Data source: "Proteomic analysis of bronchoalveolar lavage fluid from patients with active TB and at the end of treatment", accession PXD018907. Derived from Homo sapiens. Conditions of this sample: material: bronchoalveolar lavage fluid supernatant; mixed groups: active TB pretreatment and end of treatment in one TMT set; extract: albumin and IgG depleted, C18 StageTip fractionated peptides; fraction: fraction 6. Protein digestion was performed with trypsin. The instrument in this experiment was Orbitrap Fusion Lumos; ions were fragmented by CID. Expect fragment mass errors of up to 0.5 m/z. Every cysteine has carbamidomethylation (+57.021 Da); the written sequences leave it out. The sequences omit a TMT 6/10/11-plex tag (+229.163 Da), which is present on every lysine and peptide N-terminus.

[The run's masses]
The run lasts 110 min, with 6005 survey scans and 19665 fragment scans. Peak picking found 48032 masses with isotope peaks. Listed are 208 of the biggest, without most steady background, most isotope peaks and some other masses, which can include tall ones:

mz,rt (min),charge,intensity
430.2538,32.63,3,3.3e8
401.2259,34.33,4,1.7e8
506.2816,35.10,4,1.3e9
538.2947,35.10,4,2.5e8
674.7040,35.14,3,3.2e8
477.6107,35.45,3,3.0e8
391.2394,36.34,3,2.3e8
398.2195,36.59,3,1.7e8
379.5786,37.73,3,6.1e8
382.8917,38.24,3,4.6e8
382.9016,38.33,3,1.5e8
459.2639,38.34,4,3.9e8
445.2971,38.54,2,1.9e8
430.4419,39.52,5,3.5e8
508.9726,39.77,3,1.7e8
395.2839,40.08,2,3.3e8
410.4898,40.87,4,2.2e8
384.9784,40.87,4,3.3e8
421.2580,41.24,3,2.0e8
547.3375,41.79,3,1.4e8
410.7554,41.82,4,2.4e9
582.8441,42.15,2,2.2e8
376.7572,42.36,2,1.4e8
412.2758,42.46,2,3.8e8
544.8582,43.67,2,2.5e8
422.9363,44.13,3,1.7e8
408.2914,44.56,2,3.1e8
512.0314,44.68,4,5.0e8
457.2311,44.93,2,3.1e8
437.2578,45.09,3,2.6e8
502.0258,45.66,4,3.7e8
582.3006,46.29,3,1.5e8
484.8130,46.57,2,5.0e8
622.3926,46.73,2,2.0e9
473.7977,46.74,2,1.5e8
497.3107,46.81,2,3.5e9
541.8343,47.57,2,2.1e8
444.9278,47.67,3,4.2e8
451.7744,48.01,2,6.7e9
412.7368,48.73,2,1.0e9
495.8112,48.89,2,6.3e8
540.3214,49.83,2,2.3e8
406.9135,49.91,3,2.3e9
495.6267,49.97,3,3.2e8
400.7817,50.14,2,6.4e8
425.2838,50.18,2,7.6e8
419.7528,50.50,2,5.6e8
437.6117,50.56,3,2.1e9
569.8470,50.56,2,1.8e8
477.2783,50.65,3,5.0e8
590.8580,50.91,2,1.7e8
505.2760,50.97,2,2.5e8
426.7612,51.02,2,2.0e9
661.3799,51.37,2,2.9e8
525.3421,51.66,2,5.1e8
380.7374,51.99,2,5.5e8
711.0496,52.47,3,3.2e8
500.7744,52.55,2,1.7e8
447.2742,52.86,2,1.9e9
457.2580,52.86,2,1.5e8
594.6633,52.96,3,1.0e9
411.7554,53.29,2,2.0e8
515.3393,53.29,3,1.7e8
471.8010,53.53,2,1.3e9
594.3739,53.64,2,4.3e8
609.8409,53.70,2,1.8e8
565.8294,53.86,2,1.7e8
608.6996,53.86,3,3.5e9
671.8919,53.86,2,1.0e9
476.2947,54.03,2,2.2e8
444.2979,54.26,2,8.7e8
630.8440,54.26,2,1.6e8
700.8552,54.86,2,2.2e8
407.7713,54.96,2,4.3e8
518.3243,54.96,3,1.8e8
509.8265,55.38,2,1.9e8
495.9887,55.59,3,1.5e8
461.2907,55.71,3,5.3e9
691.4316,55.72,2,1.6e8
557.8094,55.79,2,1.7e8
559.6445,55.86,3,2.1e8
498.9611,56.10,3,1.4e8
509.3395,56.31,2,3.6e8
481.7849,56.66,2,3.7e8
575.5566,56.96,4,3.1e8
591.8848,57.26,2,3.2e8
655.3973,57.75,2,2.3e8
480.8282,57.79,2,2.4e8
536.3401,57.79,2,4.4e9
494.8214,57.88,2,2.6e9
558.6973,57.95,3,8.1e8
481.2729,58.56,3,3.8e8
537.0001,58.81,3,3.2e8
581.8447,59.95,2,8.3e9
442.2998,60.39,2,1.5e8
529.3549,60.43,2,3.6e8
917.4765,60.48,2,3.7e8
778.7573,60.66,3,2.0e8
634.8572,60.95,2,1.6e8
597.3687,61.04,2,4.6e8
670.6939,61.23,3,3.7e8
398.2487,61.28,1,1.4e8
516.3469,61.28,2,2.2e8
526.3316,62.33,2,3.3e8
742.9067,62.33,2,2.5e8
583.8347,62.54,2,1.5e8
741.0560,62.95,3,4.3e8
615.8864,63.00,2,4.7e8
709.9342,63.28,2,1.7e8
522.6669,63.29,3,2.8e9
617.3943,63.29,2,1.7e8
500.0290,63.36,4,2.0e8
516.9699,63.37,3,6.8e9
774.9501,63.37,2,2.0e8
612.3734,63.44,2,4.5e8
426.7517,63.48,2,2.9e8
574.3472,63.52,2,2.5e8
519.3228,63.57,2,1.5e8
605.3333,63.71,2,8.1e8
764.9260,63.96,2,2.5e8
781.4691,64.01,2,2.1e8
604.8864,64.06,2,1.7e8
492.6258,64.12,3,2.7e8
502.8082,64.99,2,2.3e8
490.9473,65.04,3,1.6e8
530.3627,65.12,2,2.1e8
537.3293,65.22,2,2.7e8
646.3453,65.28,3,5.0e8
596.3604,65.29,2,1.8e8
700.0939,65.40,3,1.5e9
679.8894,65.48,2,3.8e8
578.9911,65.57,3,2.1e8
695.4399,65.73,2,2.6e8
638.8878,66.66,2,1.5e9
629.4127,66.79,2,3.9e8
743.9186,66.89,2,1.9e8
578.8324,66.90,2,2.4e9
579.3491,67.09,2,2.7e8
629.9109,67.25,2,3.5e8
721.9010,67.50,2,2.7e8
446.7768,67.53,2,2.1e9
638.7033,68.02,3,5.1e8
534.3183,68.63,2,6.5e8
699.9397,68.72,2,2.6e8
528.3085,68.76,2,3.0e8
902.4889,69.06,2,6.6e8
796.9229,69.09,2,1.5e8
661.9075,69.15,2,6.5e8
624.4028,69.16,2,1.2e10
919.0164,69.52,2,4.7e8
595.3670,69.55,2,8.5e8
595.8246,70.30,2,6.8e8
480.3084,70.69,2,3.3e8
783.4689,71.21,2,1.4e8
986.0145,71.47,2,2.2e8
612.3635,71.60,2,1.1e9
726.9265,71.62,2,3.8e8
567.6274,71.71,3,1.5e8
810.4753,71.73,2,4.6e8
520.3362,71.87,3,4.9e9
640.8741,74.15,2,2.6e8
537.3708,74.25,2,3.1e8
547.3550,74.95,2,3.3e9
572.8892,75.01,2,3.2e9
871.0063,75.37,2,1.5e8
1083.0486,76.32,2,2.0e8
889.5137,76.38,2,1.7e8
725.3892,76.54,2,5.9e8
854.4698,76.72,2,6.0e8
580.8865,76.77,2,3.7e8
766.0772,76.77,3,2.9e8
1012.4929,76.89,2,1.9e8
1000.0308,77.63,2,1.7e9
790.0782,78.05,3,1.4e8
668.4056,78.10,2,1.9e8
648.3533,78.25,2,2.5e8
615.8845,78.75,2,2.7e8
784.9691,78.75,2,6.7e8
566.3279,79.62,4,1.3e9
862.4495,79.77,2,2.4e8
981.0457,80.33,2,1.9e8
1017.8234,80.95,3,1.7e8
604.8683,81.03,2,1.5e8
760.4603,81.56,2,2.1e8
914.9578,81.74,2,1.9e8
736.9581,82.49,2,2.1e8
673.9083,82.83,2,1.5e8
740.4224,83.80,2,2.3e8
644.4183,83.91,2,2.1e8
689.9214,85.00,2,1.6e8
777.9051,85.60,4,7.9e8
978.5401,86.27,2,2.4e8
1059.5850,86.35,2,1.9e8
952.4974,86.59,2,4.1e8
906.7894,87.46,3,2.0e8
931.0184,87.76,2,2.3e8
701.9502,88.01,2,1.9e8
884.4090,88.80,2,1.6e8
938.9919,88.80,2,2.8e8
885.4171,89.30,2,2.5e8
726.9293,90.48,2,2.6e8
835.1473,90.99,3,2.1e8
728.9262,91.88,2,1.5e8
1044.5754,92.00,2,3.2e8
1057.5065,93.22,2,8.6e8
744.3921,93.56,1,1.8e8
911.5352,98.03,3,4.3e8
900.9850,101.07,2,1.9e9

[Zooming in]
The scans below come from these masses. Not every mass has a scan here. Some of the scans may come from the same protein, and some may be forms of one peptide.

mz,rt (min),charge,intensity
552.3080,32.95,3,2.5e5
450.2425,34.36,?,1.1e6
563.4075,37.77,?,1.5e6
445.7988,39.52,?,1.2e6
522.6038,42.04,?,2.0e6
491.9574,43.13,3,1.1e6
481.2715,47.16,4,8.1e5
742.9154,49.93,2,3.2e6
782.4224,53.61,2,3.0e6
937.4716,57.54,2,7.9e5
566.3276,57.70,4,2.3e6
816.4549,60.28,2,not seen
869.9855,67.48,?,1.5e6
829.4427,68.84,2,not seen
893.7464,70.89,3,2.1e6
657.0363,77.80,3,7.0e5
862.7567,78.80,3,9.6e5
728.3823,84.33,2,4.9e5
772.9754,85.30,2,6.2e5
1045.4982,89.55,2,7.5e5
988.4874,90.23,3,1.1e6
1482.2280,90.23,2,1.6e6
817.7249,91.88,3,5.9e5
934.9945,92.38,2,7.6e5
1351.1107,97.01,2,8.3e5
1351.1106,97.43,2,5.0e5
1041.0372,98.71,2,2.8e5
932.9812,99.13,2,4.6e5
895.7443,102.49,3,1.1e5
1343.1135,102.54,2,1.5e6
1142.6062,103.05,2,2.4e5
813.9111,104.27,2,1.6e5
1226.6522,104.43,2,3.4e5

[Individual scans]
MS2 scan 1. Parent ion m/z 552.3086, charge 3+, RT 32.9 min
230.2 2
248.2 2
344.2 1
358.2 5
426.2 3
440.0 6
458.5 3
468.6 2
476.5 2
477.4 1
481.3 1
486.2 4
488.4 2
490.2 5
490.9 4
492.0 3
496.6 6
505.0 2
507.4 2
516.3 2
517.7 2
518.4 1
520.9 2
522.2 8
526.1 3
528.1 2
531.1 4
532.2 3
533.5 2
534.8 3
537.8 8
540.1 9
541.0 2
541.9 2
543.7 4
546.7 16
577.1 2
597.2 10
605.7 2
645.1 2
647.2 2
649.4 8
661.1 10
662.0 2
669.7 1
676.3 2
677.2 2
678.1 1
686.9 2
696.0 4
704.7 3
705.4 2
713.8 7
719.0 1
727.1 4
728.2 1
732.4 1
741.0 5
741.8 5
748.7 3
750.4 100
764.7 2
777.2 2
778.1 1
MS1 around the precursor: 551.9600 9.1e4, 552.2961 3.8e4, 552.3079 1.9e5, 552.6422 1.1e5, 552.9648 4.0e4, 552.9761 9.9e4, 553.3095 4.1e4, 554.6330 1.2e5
Match: QKYTVNQCR, 95%
From: Ceruloplasmin (CP, P00450)
Identified fragments: 358.2 b1; 540.1 b5++; 546.7 p-H2O+++; 597.2 b6++; 649.4 y8++; 661.1 b7++; 676.3 y5; 741.0 b8++

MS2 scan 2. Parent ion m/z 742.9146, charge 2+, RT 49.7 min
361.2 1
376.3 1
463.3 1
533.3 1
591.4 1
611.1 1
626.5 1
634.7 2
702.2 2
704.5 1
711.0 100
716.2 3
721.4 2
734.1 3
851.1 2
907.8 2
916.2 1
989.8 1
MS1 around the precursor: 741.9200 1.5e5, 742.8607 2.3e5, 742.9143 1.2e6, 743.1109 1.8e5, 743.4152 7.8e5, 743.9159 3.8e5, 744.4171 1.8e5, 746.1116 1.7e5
Match: MATTM[Oxidation]IQSK, 90%
From: Inter-alpha-trypsin inhibitor heavy chain H2 (ITIH2, P19823)
Identified fragments: 463.3 y2; 533.3 b3; 591.4 y3; 734.1 p-H2O++

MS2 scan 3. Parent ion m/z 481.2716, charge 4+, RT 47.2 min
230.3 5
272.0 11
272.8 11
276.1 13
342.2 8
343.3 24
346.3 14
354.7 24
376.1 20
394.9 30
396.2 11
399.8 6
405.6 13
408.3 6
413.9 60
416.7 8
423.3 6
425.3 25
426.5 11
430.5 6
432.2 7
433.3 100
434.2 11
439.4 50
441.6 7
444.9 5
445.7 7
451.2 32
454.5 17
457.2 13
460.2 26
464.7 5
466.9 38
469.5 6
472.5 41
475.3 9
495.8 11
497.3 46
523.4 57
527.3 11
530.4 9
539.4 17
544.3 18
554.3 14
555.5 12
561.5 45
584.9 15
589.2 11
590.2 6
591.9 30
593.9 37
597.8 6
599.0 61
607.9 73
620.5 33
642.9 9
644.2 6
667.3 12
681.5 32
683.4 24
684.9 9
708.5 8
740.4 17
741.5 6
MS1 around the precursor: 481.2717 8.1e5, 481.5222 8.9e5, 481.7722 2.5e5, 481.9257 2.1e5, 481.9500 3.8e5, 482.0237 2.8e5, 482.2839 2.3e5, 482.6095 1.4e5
Match: IPNEGHISHFQGK, 99%
From: Neural cell adhesion molecule L1-like protein (CHL1, O00533)
Identified fragments: 343.3 b1; 354.7 y4++; 413.9 y9+++; 433.3 y2; 434.2 y2 isotope; 439.4 b6++; 466.9 y6++; 495.8 b7++; 497.3 b11+++; 523.4 y7++; 530.4 b8-H2O++; 539.4 b8++; 544.3 y3-NH3; 554.3 b3; 561.5 y3; 591.9 y8++; 599.0 b9-H2O++; 607.9 b9++; 620.5 y9++; 681.5 b10++; 683.4 b4; 684.9 y10++; 708.5 y4; 740.4 b5; 741.5 b5 isotope

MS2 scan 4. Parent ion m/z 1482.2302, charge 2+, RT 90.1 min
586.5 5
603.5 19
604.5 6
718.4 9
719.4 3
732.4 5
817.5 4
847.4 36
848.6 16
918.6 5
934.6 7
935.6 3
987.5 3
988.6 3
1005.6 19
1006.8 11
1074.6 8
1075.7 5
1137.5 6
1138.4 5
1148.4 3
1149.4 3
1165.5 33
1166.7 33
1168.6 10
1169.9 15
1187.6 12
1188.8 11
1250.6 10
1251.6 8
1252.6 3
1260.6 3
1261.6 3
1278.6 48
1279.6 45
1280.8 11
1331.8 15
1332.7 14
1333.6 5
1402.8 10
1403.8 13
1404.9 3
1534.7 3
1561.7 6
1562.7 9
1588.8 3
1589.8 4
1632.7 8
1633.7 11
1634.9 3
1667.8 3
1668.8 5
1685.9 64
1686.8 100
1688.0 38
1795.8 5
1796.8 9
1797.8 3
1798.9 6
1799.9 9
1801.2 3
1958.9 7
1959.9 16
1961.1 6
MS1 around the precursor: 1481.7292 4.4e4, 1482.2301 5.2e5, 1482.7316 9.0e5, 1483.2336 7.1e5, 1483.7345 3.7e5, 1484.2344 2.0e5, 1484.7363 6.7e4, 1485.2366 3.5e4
Match: SGAGTEDSACIPWAYYSTVDQVK, 99%
From: Ceruloplasmin (CP, P00450)
Identified fragments: 586.5 y3-NH3; 603.5 y3 or b5; 718.4 y4; 719.4 y4 isotope; 732.4 b6; 817.5 y5; 847.4 b7; 848.6 b7 isotope; 918.6 y6; 934.6 b8; 935.6 b8 isotope; 987.5 b9-H2O; 1005.6 y7; 1006.8 y7 isotope; 1137.5 a10; 1165.5 b10; 1168.6 y8; 1250.6 a11; 1260.6 b11-H2O; 1261.6 b11-H2O isotope; 1278.6 b11; 1279.6 b11 isotope; 1331.8 y9; 1332.7 y9 isotope; 1402.8 y10; 1561.7 b13; 1588.8 y11; 1632.7 b14; 1667.8 y12-H2O; 1668.8 y12-NH3; 1685.9 y12; 1795.8 b15; 1798.9 y13; 1958.9 b16

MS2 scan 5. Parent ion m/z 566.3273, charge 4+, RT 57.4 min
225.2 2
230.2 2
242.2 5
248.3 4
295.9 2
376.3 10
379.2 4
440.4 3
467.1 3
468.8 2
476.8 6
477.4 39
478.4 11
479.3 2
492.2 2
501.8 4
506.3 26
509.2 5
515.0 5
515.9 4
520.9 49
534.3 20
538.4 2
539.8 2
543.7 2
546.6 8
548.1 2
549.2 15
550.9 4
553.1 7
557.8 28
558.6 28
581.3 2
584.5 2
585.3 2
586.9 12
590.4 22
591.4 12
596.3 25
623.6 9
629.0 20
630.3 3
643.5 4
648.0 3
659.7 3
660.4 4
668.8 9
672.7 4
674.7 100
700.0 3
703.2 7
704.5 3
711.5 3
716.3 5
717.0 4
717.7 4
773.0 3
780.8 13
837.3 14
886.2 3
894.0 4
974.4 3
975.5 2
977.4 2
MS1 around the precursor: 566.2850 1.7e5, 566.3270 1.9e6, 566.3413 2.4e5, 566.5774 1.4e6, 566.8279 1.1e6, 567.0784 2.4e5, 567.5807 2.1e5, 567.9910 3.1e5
Match: not identified

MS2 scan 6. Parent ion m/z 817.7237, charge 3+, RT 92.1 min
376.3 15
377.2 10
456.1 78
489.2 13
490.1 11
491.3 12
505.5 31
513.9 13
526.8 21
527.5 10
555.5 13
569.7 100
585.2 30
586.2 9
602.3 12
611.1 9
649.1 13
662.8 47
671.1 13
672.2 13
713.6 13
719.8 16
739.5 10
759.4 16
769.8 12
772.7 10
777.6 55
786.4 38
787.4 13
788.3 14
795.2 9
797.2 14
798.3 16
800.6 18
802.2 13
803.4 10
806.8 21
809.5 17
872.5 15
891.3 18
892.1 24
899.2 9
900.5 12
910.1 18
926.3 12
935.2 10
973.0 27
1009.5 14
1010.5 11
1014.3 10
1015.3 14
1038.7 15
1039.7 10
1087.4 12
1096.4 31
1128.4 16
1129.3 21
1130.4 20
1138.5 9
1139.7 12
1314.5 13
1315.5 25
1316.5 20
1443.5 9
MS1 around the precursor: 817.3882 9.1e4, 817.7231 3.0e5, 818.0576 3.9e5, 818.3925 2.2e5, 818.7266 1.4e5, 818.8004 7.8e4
Match: AHFPLDVQWNDLDYMDSR, 99%
From: Lysosomal alpha-glucosidase (GAA, P10253)
Identified fragments: 456.1 b6++; 505.5 b7++; 569.7 b8++; 585.2 b3; 586.2 b3 isotope; 662.8 b9++; 671.1 y5; 719.8 b10++; 786.4 y6; 787.4 y6 isotope; 891.3 b13++; 899.2 y7; 1009.5 b7; 1010.5 b7 isotope; 1014.3 y8; 1128.4 y9; 1314.5 y10

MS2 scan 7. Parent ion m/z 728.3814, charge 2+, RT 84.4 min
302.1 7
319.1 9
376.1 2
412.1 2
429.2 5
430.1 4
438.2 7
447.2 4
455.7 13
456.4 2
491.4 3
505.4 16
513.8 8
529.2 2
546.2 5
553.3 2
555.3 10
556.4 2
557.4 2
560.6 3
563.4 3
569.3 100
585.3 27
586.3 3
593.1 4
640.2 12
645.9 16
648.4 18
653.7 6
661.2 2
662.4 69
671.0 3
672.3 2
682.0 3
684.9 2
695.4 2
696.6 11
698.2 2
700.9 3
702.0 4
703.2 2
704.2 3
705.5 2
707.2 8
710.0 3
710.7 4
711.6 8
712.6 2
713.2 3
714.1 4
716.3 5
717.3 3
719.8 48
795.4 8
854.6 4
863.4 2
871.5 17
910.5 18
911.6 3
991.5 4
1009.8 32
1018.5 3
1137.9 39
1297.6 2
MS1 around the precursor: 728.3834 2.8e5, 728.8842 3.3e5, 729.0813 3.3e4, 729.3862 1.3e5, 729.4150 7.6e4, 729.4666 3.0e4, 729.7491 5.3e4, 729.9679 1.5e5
Relative to scan 6, the neutral mass is about 995.40 Da lighter. Recurring here: that scan's b3, b6++, b7++ and b9++. Shifted by that mass: scan 6's y10 to 319.1 (y2 here).
Match: AHFPLDVQWN, 99%
From: Lysosomal alpha-glucosidase (GAA, P10253)
Identified fragments: 302.1 y2-NH3; 319.1 y2; 429.2 y3-H2O; 438.2 b2; 447.2 y3; 455.7 b6++; 505.4 b7++; 529.2 y4-NH3; 546.2 y4; 557.4 a3; 569.3 b8++ or y9-H2O++; 585.3 b3; 586.3 b3 isotope; 662.4 b9++; 719.8 p-H2O++; 795.4 b5; 871.5 y7; 910.5 b6; 911.6 b6 isotope; 991.5 b7-H2O; 1018.5 y8

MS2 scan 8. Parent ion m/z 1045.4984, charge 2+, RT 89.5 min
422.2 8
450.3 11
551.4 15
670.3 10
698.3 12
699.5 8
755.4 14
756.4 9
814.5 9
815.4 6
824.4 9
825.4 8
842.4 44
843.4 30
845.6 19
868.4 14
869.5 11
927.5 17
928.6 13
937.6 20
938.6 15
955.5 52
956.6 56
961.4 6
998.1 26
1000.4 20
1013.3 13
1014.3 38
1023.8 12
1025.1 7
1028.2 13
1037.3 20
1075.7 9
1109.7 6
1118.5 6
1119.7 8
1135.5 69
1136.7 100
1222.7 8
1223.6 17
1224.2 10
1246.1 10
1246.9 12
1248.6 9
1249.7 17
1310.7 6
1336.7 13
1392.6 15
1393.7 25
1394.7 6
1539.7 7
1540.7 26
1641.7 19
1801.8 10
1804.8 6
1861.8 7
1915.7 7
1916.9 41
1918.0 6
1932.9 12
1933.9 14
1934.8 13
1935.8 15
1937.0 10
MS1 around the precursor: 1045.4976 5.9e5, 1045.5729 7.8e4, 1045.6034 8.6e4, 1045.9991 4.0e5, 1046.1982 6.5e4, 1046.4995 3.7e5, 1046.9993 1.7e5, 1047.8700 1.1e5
Match: GYTFGSLPGLSMCAEDR, 99%
From: Ceruloplasmin (CP, P00450)
Identified fragments: 422.2 a2; 450.3 b2; 551.4 b3; 670.3 a4; 698.3 b4; 755.4 b5; 756.4 b5 isotope; 814.5 a6; 824.4 b6-H2O; 842.4 b6; 843.4 b6 isotope; 868.4 y7; 927.5 a7; 937.6 b7-H2O; 938.6 b7-H2O isotope; 955.5 b7; 1109.7 b9; 1118.5 y10-NH3; 1135.5 y10; 1222.7 b10; 1248.6 y11; 1392.6 y13; 1539.7 y14; 1915.7 b16

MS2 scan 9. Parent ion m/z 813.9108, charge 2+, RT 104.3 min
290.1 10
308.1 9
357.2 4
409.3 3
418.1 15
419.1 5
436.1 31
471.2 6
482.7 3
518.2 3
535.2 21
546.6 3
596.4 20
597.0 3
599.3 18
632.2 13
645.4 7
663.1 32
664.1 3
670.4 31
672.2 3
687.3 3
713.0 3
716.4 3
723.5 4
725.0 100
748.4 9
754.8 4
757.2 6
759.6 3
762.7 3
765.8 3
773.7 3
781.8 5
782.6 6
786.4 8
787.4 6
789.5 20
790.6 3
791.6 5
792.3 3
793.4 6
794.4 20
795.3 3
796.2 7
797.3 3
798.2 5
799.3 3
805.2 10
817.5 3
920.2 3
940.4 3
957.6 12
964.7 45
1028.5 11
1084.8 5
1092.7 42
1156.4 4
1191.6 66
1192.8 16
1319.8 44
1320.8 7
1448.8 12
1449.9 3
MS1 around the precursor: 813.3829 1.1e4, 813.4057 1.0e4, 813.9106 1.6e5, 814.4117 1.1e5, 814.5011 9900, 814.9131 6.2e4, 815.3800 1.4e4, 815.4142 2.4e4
Match: AGLQAFFQVQEC, 99%
From: Ceruloplasmin (CP, P00450)
Identified fragments: 290.1 y2-H2O; 308.1 y2; 418.1 y3-H2O; 436.1 y3; 471.2 b3; 518.2 y4-NH3; 535.2 y4; 599.3 b4; 663.1 y5; 664.1 y5 isotope; 670.4 b5; 789.5 a6; 792.3 y6-H2O; 817.5 b6; 940.4 y7-NH3; 957.6 y7; 964.7 b7; 1028.5 y8; 1092.7 b8; 1191.6 b9; 1192.8 b9 isotope; 1319.8 b10; 1320.8 b10 isotope; 1448.8 b11; 1449.9 b11 isotope

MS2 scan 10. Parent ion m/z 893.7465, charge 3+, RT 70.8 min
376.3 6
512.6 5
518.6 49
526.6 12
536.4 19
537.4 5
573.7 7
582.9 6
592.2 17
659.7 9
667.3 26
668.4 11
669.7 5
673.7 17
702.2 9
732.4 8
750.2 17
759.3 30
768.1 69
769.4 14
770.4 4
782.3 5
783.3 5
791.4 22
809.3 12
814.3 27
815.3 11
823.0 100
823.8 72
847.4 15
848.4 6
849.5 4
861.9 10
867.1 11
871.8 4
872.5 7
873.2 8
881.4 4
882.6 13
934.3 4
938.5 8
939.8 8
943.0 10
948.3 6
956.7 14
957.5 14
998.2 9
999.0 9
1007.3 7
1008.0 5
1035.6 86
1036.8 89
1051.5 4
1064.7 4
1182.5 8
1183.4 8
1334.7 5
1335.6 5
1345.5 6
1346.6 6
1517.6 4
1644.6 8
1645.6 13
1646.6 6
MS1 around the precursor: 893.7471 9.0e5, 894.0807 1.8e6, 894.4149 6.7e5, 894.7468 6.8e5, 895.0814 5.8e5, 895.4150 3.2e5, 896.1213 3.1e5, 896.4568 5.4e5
Match: M[Oxidation]HSMN[Deamidated]GFMYGNQPGLTMCK, 50%; or MHSM[Oxidation]N[Deamidated]GFMYGNQPGLTMCK, 35%; or MH[Oxidation]SMN[Deamidated]GFMYGNQPGLTMCK, 10%
These differ only in where the modification sits.
From: Ceruloplasmin (CP, P00450)
Identified fragments (first sequence): 376.3 y1; 518.6 y7++; 526.6 b7++; 536.4 y2; 537.4 y2 isotope; 592.2 b8++; 667.3 y3; 668.4 y3 isotope; 673.7 b9++; 702.2 b10++; 732.4 b4; 759.3 b11++; 823.0 b12++; 847.4 b5; 848.4 b5 isotope; 938.5 y6; 956.7 b15++; 998.2 b16-H2O++; 1035.6 y7; 1051.5 b7; 1182.5 b8; 1334.7 y10; 1335.6 y10 isotope; 1345.5 b9; 1346.6 b9 isotope; 1644.6 b12

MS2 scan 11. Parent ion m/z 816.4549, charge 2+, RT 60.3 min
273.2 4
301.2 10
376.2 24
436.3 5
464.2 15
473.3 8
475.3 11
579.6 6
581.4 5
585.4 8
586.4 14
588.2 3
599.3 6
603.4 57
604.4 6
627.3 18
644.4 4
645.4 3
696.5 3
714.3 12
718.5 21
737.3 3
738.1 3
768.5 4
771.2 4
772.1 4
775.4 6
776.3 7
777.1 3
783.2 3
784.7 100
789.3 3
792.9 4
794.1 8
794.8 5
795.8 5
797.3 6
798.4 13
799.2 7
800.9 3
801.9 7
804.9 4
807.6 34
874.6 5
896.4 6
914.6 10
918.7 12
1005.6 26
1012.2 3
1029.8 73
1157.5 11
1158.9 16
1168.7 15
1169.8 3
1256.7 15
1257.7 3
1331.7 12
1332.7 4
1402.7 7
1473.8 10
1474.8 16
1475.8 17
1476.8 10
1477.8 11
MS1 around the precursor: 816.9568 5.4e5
Compared with scan 4, this peptide measures about 1331.55 Da lighter. Recurring here: scan 4's y4, y6, y7, y8 and y9. Moved by the same mass: that scan's b14 to 301.2 (b1 here), b15 to 464.2 (b2 here), b16 to 627.3 (b3 here).
Match: AYYSTVDQVK, 99%
From: Ceruloplasmin (CP, P00450)
Identified fragments: 273.2 a1; 301.2 b1; 376.2 y1; 436.3 a2; 464.2 b2; 475.3 y2; 585.4 y3-H2O; 586.4 y3-NH3; 599.3 a3; 603.4 y3; 604.4 y3 isotope; 627.3 b3; 696.5 b4-H2O; 714.3 b4; 718.5 y4; 797.3 b5-H2O; 807.6 p-H2O++; 896.4 b6-H2O; 914.6 b6; 918.7 y6; 1005.6 y7; 1157.5 b8; 1168.7 y8; 1169.8 y8 isotope; 1256.7 b9; 1257.7 b9 isotope; 1331.7 y9; 1332.7 y9 isotope

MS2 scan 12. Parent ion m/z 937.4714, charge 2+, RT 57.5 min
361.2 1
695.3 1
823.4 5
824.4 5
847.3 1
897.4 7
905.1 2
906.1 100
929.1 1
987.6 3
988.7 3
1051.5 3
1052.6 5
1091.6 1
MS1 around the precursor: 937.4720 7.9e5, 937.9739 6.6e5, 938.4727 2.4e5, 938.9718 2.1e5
Match: MYGNQPGLTM[Oxidation]CK, 70%; or MYGNQP[Oxidation]GLTMCK, 20%
These differ only in where the modification sits.
From: Ceruloplasmin (CP, P00450)
Identified fragments (first sequence): 361.2 b1; 695.3 b4; 823.4 b5; 897.4 y5; 1051.5 y7

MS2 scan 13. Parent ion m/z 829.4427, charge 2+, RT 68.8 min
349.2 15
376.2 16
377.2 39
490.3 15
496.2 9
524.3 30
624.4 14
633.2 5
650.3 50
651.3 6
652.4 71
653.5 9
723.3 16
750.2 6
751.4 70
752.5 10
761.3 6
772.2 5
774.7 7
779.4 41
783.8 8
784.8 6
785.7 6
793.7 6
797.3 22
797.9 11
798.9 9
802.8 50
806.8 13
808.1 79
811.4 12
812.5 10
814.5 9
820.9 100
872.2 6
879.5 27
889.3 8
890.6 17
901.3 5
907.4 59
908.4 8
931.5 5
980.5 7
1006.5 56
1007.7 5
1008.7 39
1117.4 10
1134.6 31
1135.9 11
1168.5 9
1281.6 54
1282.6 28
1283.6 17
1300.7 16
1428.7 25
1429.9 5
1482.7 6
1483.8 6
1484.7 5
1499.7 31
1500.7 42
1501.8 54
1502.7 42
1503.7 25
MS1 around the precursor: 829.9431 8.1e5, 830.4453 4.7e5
Match: FFQVQECNK, 99%
From: Ceruloplasmin (CP, P00450)
Identified fragments: 349.2 a1; 376.2 y1; 377.2 b1; 490.3 y2; 496.2 a2; 524.3 b2; 624.4 a3; 633.2 y3-NH3; 650.3 y3; 651.3 y3 isotope; 652.4 b3; 653.5 b3 isotope; 751.4 b4; 752.5 b4 isotope; 761.3 y4-H2O; 779.4 y4; 820.9 p-H2O++; 879.5 b5; 907.4 y5; 908.4 y5 isotope; 980.5 a6; 1006.5 y6; 1007.7 y6 isotope; 1134.6 y7; 1168.5 b7; 1281.6 y8

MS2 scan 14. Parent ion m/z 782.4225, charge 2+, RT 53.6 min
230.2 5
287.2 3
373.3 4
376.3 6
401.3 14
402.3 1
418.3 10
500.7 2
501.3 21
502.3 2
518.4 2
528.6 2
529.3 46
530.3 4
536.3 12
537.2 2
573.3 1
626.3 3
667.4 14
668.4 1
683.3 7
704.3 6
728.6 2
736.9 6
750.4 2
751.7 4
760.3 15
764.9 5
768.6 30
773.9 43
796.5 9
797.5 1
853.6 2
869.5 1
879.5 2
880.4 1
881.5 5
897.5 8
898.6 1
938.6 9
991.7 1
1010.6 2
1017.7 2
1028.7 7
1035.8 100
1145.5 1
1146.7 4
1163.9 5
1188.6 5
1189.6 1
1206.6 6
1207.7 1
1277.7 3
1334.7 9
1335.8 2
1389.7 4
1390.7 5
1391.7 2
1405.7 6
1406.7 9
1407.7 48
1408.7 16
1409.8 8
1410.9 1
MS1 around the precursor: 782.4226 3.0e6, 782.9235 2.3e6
Match: GNQPGLTMCK, 99%
From: Ceruloplasmin (CP, P00450)
Identified fragments: 287.2 b1; 373.3 a2; 376.3 y1; 401.3 b2; 402.3 b2 isotope; 501.3 a3; 529.3 b3; 530.3 b3 isotope; 536.3 y2; 537.2 y2 isotope; 626.3 b4; 667.4 y3; 668.4 y3 isotope; 683.3 b5; 768.6 y4; 773.9 p-H2O++; 796.5 b6; 797.5 b6 isotope; 879.5 b7-H2O; 881.5 y5; 897.5 b7; 898.6 b7 isotope; 938.6 y6; 1028.7 b8; 1035.8 y7; 1146.7 y8-NH3; 1188.6 b9; 1189.6 b9 isotope; 1277.7 y9

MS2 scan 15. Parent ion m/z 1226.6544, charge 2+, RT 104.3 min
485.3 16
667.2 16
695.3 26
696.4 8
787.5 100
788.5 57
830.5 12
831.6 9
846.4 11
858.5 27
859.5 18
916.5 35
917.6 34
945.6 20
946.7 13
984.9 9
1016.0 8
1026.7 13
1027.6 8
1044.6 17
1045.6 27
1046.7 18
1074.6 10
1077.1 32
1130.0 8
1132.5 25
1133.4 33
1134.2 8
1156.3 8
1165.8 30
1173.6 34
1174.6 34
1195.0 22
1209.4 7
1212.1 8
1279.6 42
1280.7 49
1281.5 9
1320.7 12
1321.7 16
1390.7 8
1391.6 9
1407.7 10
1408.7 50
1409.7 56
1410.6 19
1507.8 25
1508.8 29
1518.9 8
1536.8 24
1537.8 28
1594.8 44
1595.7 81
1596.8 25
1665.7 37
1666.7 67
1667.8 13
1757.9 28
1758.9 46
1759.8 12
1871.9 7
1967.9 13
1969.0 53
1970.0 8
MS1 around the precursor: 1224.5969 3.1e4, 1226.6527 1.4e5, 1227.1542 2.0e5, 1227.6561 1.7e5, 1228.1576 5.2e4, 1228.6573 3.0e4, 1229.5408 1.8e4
Match: APSPLYSVEFSEEPFGVIVR, 99%
From: Lysosomal alpha-glucosidase (GAA, P10253)
Identified fragments: 485.3 b3; 695.3 b5; 696.4 b5 isotope; 787.5 y7; 788.5 y7 isotope; 830.5 a6; 858.5 b6; 859.5 b6 isotope; 916.5 y8; 945.6 b7; 946.7 b7 isotope; 1026.7 b8-H2O; 1044.6 b8; 1045.6 y9; 1046.7 y9 isotope; 1132.5 y10; 1173.6 b9; 1279.6 y11; 1320.7 b10; 1390.7 y12-H2O; 1391.6 y12-NH3; 1407.7 b11; 1408.7 y12; 1507.8 y13; 1508.8 a12; 1518.9 b12-H2O; 1536.8 b12; 1537.8 b12 isotope; 1594.8 y14; 1665.7 b13; 1757.9 y15; 1967.9 y17

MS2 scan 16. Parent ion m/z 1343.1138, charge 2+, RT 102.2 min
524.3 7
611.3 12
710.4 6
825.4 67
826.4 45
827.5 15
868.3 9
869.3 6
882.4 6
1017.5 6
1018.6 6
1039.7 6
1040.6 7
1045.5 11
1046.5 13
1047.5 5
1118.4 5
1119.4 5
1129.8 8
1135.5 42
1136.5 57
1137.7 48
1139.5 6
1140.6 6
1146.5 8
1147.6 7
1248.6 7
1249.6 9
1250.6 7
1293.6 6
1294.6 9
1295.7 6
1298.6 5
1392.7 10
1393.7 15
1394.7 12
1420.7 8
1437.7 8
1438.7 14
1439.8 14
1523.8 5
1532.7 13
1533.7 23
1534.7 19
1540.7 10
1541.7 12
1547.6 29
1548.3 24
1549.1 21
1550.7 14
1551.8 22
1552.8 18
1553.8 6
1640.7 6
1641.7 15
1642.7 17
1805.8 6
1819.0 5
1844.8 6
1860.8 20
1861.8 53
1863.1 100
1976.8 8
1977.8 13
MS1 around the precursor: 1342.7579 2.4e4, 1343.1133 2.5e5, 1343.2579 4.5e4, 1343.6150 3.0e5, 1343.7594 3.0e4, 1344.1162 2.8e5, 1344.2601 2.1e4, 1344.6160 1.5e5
Against scan 8, the neutral mass is about 595.23 Da heavier. The peaks in common include scan 8's y7, y10, y11 and y13. Shifted by that mass: scan 8's b2 to 1045.5 (b7 here), b3 to 1146.5 (b8 here), b4 to 1293.6 (b9 here), b6 to 1437.7 (b11 here), b7 to 1550.7 (b12 here).
Match: MYSVN[Deamidated]GYTFGSLPGLSMCAEDR, 99%
From: Ceruloplasmin (CP, P00450)
Identified fragments: 524.3 b2; 611.3 b3; 710.4 b4; 825.4 b5; 826.4 b5 isotope; 868.3 y7; 869.3 y7 isotope; 882.4 b6; 1017.5 a7; 1045.5 b7; 1135.5 y10; 1146.5 b8; 1248.6 y11; 1293.6 b9; 1392.7 y13; 1420.7 b11-NH3; 1437.7 b11; 1532.7 b12-H2O; 1533.7 b12-NH3; 1534.7 b12-NH3 isotope; 1550.7 b12; 1640.7 y15; 1860.8 y17

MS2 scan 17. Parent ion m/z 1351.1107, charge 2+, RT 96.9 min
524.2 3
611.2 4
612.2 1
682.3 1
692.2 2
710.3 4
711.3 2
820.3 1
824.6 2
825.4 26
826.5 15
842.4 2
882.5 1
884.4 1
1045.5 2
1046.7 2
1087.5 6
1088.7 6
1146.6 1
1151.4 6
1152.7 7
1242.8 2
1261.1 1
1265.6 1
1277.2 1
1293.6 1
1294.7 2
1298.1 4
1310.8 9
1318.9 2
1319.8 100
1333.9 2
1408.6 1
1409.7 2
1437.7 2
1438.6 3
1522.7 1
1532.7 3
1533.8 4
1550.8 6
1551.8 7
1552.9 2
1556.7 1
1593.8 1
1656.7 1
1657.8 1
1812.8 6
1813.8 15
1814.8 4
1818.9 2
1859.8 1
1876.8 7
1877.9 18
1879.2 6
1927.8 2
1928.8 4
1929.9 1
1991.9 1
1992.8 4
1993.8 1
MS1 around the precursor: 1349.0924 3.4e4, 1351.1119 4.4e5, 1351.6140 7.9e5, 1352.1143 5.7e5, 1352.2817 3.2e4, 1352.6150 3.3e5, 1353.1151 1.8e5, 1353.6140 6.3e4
Against scan 16, this peptide measures about 15.99 Da heavier. Recurring here: that scan's b2, b3, b4, b5 and b12. Moved by the same mass: that scan's y10 to 1151.4, y17 to 1876.8.
Match: MYSVN[Deamidated]GYTFGSLPGLSM[Oxidation]CAEDR, 85%; or MYSVN[Deamidated]GYTFGSLP[Oxidation]GLSMCAEDR, 15%
These differ only in where the modification sits.
From: Ceruloplasmin (CP, P00450)
Identified fragments (first sequence): 524.2 b2; 611.2 b3; 612.2 b3 isotope; 710.3 b4; 711.3 b4 isotope; 825.4 b5; 826.5 b5 isotope; 1151.4 y10; 1532.7 b12-H2O; 1533.8 b12-NH3; 1550.8 b12; 1876.8 y17

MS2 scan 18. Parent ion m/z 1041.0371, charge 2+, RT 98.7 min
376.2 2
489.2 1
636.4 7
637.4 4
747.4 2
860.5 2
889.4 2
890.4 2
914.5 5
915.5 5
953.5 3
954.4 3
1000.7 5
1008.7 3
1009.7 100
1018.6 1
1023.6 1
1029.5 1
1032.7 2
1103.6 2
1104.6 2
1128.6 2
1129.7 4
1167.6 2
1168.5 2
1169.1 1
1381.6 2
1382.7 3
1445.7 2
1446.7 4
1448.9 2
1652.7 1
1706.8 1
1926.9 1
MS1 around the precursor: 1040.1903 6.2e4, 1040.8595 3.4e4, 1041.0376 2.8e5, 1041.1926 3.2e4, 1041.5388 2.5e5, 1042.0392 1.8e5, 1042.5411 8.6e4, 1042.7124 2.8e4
Match: SLGM[Oxidation]GFDVDYDFLK, 90%
From: Inter-alpha-trypsin inhibitor heavy chain H2 (ITIH2, P19823)
Identified fragments: 376.2 y1; 636.4 y3; 637.4 y3 isotope; 914.5 y5; 953.5 b7; 1029.5 y6; 1128.6 y7; 1167.6 b9; 1168.5 b9 isotope; 1445.7 b11

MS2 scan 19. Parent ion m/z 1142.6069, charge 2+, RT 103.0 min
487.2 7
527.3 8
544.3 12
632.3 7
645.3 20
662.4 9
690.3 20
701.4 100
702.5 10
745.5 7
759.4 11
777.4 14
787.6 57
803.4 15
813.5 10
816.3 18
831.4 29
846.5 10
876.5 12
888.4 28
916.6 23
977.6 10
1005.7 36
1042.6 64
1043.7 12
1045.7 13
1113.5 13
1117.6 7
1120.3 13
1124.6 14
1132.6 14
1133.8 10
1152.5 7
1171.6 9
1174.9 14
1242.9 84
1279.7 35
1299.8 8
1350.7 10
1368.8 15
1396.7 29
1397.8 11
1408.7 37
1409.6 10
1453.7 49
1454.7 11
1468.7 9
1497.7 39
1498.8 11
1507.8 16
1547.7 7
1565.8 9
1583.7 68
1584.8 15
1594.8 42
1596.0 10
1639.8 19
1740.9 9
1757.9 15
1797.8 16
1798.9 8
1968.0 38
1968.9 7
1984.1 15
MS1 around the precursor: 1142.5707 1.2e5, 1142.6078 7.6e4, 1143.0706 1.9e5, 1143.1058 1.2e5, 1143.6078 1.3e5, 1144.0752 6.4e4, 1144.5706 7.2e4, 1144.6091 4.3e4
Against scan 15, this peptide measures about 168.09 Da lighter. Shared peaks include scan 15's y9, y10, y11, y12, y13, y14, y15 and y17. Shifted by that mass: scan 15's b5 to 527.3 (b3 here), b7 to 777.4 (b5 here), b8 to 876.5 (b6 here), b9 to 1005.7 (b7 here), b10 to 1152.5 (b8 here).
Match: SPLYSVEFSEEPFGVIVR, 99%
From: Lysosomal alpha-glucosidase (GAA, P10253)
Identified fragments: 527.3 b3; 662.4 a4; 690.3 b4 or y6; 745.5 y13-H2O++; 759.4 b5-H2O; 777.4 b5; 787.6 y7; 876.5 b6; 916.6 y8; 977.6 a7; 1005.7 b7; 1045.7 y9; 1124.6 a8; 1132.6 y10; 1152.5 b8; 1279.7 y11; 1350.7 b10-H2O; 1368.8 b10; 1408.7 y12; 1409.6 y12 isotope; 1497.7 b11; 1498.8 b11 isotope; 1507.8 y13; 1594.8 y14; 1596.0 y14 isotope; 1740.9 y15-NH3; 1757.9 y15; 1798.9 b14; 1968.0 y17; 1968.9 y17 isotope

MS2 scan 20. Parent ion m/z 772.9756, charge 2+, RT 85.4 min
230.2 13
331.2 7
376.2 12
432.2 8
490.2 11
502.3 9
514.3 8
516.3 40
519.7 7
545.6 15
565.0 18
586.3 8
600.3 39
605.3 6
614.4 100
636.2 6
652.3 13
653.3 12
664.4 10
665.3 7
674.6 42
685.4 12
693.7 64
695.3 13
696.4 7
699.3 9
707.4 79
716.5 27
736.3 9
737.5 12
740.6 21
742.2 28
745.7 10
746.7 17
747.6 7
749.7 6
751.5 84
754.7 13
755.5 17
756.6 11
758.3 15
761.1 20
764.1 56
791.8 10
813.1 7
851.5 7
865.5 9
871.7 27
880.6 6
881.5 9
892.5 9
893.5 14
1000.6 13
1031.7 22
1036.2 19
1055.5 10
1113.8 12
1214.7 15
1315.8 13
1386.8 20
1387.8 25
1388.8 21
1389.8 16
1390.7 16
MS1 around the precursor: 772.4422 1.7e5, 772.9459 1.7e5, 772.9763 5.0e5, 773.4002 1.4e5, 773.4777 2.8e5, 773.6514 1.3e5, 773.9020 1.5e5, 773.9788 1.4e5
Match: TTIEKPVWL, 99%
From: Ceruloplasmin (CP, P00450)
Identified fragments: 331.2 b1; 432.2 b2; 514.3 y4; 516.3 b5++; 545.6 b3; 565.0 b6++; 614.4 b7++; 674.6 b4; 707.4 b8++; 764.1 p-H2O++; 871.7 y5; 1000.6 y6; 1031.7 b5; 1113.8 y7; 1214.7 y8

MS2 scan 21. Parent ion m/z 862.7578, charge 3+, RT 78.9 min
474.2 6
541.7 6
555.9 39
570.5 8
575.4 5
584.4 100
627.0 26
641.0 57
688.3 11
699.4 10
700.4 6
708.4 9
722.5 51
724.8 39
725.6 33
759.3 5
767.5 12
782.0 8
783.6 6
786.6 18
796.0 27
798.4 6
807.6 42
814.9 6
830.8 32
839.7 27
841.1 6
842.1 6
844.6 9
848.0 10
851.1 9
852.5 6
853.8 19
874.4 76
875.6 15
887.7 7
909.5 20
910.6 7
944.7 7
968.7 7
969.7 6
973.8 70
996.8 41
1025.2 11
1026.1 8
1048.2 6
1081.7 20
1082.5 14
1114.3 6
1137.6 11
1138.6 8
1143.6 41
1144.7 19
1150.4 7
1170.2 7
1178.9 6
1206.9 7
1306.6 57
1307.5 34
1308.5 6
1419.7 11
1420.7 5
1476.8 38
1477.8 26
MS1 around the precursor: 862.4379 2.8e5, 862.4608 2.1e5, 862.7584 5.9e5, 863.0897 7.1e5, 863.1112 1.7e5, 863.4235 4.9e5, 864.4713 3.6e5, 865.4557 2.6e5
Match: SAGNEADVHGIYFSGNTYLWR, 99%
From: Ceruloplasmin (CP, P00450)
Identified fragments: 474.2 y3; 555.9 b9++; 575.4 b10-H2O++; 584.4 b10++; 641.0 b11++; 688.3 b5; 722.5 b12++; 759.3 b6; 796.0 b13++; 798.4 y13-H2O++; 807.6 y13++; 839.7 b14++; 848.0 y14-H2O++; 852.5 y6; 874.4 b7; 875.6 b7 isotope; 909.5 y7; 910.6 y7 isotope; 1048.2 b18-H2O++; 1143.6 y9; 1144.7 y9 isotope; 1206.9 b20++; 1306.6 y10; 1307.5 y10 isotope; 1419.7 y11; 1420.7 y11 isotope; 1476.8 y12; 1477.8 y12 isotope

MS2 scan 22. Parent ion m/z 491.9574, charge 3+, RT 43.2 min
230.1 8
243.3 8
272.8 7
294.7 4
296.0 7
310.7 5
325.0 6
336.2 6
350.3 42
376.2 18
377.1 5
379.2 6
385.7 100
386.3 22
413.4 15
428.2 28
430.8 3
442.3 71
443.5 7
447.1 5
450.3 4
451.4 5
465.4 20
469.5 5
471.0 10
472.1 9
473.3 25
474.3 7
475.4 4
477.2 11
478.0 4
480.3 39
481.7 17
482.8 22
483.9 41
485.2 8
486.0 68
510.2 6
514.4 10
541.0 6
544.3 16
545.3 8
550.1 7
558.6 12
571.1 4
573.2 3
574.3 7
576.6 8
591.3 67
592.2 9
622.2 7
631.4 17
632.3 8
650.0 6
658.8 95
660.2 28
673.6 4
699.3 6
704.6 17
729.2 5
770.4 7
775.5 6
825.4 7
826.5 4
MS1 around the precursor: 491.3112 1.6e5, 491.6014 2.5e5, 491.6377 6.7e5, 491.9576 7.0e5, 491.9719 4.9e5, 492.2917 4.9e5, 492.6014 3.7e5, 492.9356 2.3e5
Match: FHGQALTNK, 99%
From: Ceruloplasmin (CP, P00450)
Identified fragments: 350.3 b4++; 376.2 y1; 385.7 b5++; 442.3 b6++; 473.3 y2-NH3; 474.3 y2-NH3 isotope; 483.9 b7-H2O++; 486.0 p-H2O+++; 514.4 b2; 591.3 y3; 592.2 y3 isotope; 699.3 b4; 704.6 y4; 770.4 b5; 775.5 y5

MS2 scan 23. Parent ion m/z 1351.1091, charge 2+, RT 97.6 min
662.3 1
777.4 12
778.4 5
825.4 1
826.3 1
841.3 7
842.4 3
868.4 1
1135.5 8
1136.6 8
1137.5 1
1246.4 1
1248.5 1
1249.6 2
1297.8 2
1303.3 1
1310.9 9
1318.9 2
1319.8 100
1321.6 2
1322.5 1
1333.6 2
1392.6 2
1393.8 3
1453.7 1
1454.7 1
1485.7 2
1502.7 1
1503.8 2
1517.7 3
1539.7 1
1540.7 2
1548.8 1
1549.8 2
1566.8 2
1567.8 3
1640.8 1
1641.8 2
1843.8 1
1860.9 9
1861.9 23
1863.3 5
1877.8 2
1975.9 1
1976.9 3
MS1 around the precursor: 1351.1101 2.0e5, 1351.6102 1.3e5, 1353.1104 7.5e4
Against scan 16, this peptide measures about 15.99 Da heavier. The peaks in common include that scan's y7, y10 and y17. Shifted by that mass: scan 16's b5 to 841.3, b11 to 1453.7, b12 to 1566.8.
Match: M[Oxidation]YSVN[Deamidated]GYTFGSLPGLSMCAEDR, 90%
From: Ceruloplasmin (CP, P00450)
Identified fragments: 841.3 b5; 842.4 b5 isotope; 868.4 y7; 1135.5 y10; 1453.7 b11; 1549.8 b12-NH3; 1566.8 b12; 1860.9 y17

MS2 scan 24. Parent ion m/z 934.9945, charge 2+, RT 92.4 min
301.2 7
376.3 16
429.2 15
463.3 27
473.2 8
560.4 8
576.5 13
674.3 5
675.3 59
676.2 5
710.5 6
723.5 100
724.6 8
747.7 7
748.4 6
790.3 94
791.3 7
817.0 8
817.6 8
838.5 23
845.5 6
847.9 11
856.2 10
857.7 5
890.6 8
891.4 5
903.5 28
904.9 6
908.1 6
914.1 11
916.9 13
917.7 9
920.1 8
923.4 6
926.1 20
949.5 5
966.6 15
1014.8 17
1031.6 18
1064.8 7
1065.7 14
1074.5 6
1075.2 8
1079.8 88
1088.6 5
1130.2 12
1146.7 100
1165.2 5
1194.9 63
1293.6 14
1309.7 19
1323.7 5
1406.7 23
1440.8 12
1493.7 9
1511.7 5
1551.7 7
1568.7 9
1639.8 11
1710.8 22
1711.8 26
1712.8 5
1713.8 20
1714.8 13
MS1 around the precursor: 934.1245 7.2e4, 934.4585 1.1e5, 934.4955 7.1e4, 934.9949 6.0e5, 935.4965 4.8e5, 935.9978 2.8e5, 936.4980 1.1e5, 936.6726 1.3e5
Match: AQMDDLQDFLSK, 99%
From: Inter-alpha-trypsin inhibitor heavy chain H2 (ITIH2, P19823)
Identified fragments: 301.2 b1; 376.3 y1; 429.2 b2; 463.3 y2; 560.4 b3; 576.5 y3; 675.3 b4; 676.2 b4 isotope; 723.5 y4; 724.6 y4 isotope; 790.3 b5; 791.3 b5 isotope; 838.5 y5; 903.5 b6; 926.1 p-H2O++; 949.5 y6-NH3; 966.6 y6; 1031.6 b7; 1079.8 y7; 1146.7 b8; 1293.6 b9; 1309.7 y9; 1406.7 b10; 1440.8 y10; 1493.7 b11; 1551.7 y11-NH3; 1568.7 y11

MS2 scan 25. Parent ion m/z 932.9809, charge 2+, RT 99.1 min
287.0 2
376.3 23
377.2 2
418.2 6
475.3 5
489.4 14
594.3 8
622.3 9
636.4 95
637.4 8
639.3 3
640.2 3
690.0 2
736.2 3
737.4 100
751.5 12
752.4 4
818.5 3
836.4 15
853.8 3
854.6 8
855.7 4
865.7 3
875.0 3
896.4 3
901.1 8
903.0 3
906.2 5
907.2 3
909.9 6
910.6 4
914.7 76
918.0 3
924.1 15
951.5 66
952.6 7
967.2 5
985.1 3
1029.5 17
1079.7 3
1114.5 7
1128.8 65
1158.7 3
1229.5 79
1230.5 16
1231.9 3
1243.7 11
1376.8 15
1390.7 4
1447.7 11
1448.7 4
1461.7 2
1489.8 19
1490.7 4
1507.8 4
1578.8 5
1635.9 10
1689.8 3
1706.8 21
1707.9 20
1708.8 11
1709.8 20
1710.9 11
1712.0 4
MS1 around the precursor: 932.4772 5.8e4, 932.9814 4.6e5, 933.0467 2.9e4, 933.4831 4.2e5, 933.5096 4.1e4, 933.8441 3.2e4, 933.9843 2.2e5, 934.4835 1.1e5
Compared with scan 18, the neutral mass is about 216.11 Da lighter. Shared peaks include that scan's y1, y3, y5, y6 and y7. Shifted by that mass: scan 18's b7 to 737.4 (b5 here), b9 to 951.5 (b7 here), b11 to 1229.5 (b9 here).
Match: GMGFDVDYDFLK, 99%
From: Inter-alpha-trypsin inhibitor heavy chain H2 (ITIH2, P19823)
Identified fragments: 376.3 y1; 377.2 y1 isotope; 418.2 b2; 475.3 b3; 489.4 y2; 594.3 a4; 622.3 b4; 636.4 y3; 637.4 y3 isotope; 737.4 b5; 751.5 y4; 752.4 y4 isotope; 818.5 b6-H2O; 836.4 b6; 914.7 y5; 924.1 p-H2O++; 951.5 b7; 952.6 b7 isotope; 1029.5 y6; 1114.5 b8; 1128.8 y7; 1229.5 b9; 1230.5 b9 isotope; 1243.7 y8; 1376.8 b10; 1390.7 y9; 1447.7 y10; 1448.7 y10 isotope; 1461.7 a11; 1489.8 b11; 1490.7 b11 isotope; 1578.8 y11

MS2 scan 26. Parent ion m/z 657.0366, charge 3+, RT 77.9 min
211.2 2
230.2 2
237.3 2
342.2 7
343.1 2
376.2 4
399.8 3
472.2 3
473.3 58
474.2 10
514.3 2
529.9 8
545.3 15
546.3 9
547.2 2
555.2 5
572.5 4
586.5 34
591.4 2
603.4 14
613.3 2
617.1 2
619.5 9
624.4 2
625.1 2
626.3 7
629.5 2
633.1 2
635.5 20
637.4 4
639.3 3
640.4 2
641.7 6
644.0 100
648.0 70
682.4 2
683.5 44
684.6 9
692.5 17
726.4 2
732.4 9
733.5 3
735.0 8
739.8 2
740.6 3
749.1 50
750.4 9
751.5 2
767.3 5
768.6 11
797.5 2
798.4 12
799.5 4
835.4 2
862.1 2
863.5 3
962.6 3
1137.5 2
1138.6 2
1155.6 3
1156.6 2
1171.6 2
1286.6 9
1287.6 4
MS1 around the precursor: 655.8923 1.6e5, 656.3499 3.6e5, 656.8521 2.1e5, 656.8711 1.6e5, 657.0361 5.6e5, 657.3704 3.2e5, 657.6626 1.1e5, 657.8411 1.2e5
Match: HFFAPDNLDPIPK, 99%
From: Inter-alpha-trypsin inhibitor heavy chain H2 (ITIH2, P19823)
Identified fragments: 342.2 y4++; 376.2 y1; 399.8 y5++; 473.3 y2; 474.2 y2 isotope; 514.3 b2; 529.9 b7++; 586.5 y3 or b8++; 619.5 y9++; 644.0 b9++; 683.5 y4; 684.6 y4 isotope; 692.5 b10++; 732.4 b4; 733.5 b4 isotope; 749.1 b11++; 798.4 y5; 799.5 y5 isotope; 1171.6 b8; 1286.6 b9; 1287.6 b9 isotope

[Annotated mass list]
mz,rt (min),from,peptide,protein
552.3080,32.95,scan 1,QKYTVNQCR,CP
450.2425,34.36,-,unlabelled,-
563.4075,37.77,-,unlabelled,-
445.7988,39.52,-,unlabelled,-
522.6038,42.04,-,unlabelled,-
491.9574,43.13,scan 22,FHGQALTNK,CP
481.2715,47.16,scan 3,IPNEGHISHFQGK,CHL1
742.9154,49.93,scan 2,MATTM[Oxidation]IQSK,ITIH2
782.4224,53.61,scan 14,GNQPGLTMCK,CP
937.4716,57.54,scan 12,MYGNQPGLTM[Oxidation]CK (site uncertain),CP
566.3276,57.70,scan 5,unlabelled,-
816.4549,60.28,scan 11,AYYSTVDQVK,CP
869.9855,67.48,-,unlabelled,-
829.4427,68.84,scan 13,FFQVQECNK,CP
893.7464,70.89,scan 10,M[Oxidation]HSMN[Deamidated]GFMYGNQPGLTMCK (site uncertain),CP
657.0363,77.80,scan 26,HFFAPDNLDPIPK,ITIH2
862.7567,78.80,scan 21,SAGNEADVHGIYFSGNTYLWR,CP
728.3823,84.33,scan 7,AHFPLDVQWN,GAA
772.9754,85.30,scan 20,TTIEKPVWL,CP
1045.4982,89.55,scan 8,GYTFGSLPGLSMCAEDR,CP
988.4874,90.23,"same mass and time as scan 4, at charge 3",SGAGTEDSACIPWAYYSTVDQVK,CP
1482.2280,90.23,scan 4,SGAGTEDSACIPWAYYSTVDQVK,CP
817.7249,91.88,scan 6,AHFPLDVQWNDLDYMDSR,GAA
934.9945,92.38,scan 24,AQMDDLQDFLSK,ITIH2
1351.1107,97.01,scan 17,MYSVN[Deamidated]GYTFGSLPGLSM[Oxidation]CAEDR (site uncertain),CP
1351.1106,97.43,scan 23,M[Oxidation]YSVN[Deamidated]GYTFGSLPGLSMCAEDR,CP
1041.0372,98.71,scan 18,SLGM[Oxidation]GFDVDYDFLK,ITIH2
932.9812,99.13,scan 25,GMGFDVDYDFLK,ITIH2
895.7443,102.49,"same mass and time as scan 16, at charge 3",MYSVN[Deamidated]GYTFGSLPGLSMCAEDR,CP
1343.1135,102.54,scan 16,MYSVN[Deamidated]GYTFGSLPGLSMCAEDR,CP
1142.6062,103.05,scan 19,SPLYSVEFSEEPFGVIVR,GAA
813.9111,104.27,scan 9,AGLQAFFQVQEC,CP
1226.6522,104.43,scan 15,APSPLYSVEFSEEPFGVIVR,GAA

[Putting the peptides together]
- Scans 1, 4, 8, 9, 10, 11, 12, 13, 14, 16, 17, 20, 21, 22 and 23: 13 peptides of Ceruloplasmin (CP, P00450). These scans cover residues 82-90, 259-280, 299-307, 346-359, 620-638, 648-668, 711-719 and 865-887 of its 1065 residues.
- Scans 2, 18, 24, 25 and 26: 5 peptides of Inter-alpha-trypsin inhibitor heavy chain H2 (ITIH2, P19823). These scans cover residues 85-93, 297-309, 450-463 and 560-571 of its 946 residues.
- Scans 6, 7, 15 and 19: 4 peptides of Lysosomal alpha-glucosidase (GAA, P10253). These scans cover residues 204-223 and 394-411 of its 952 residues.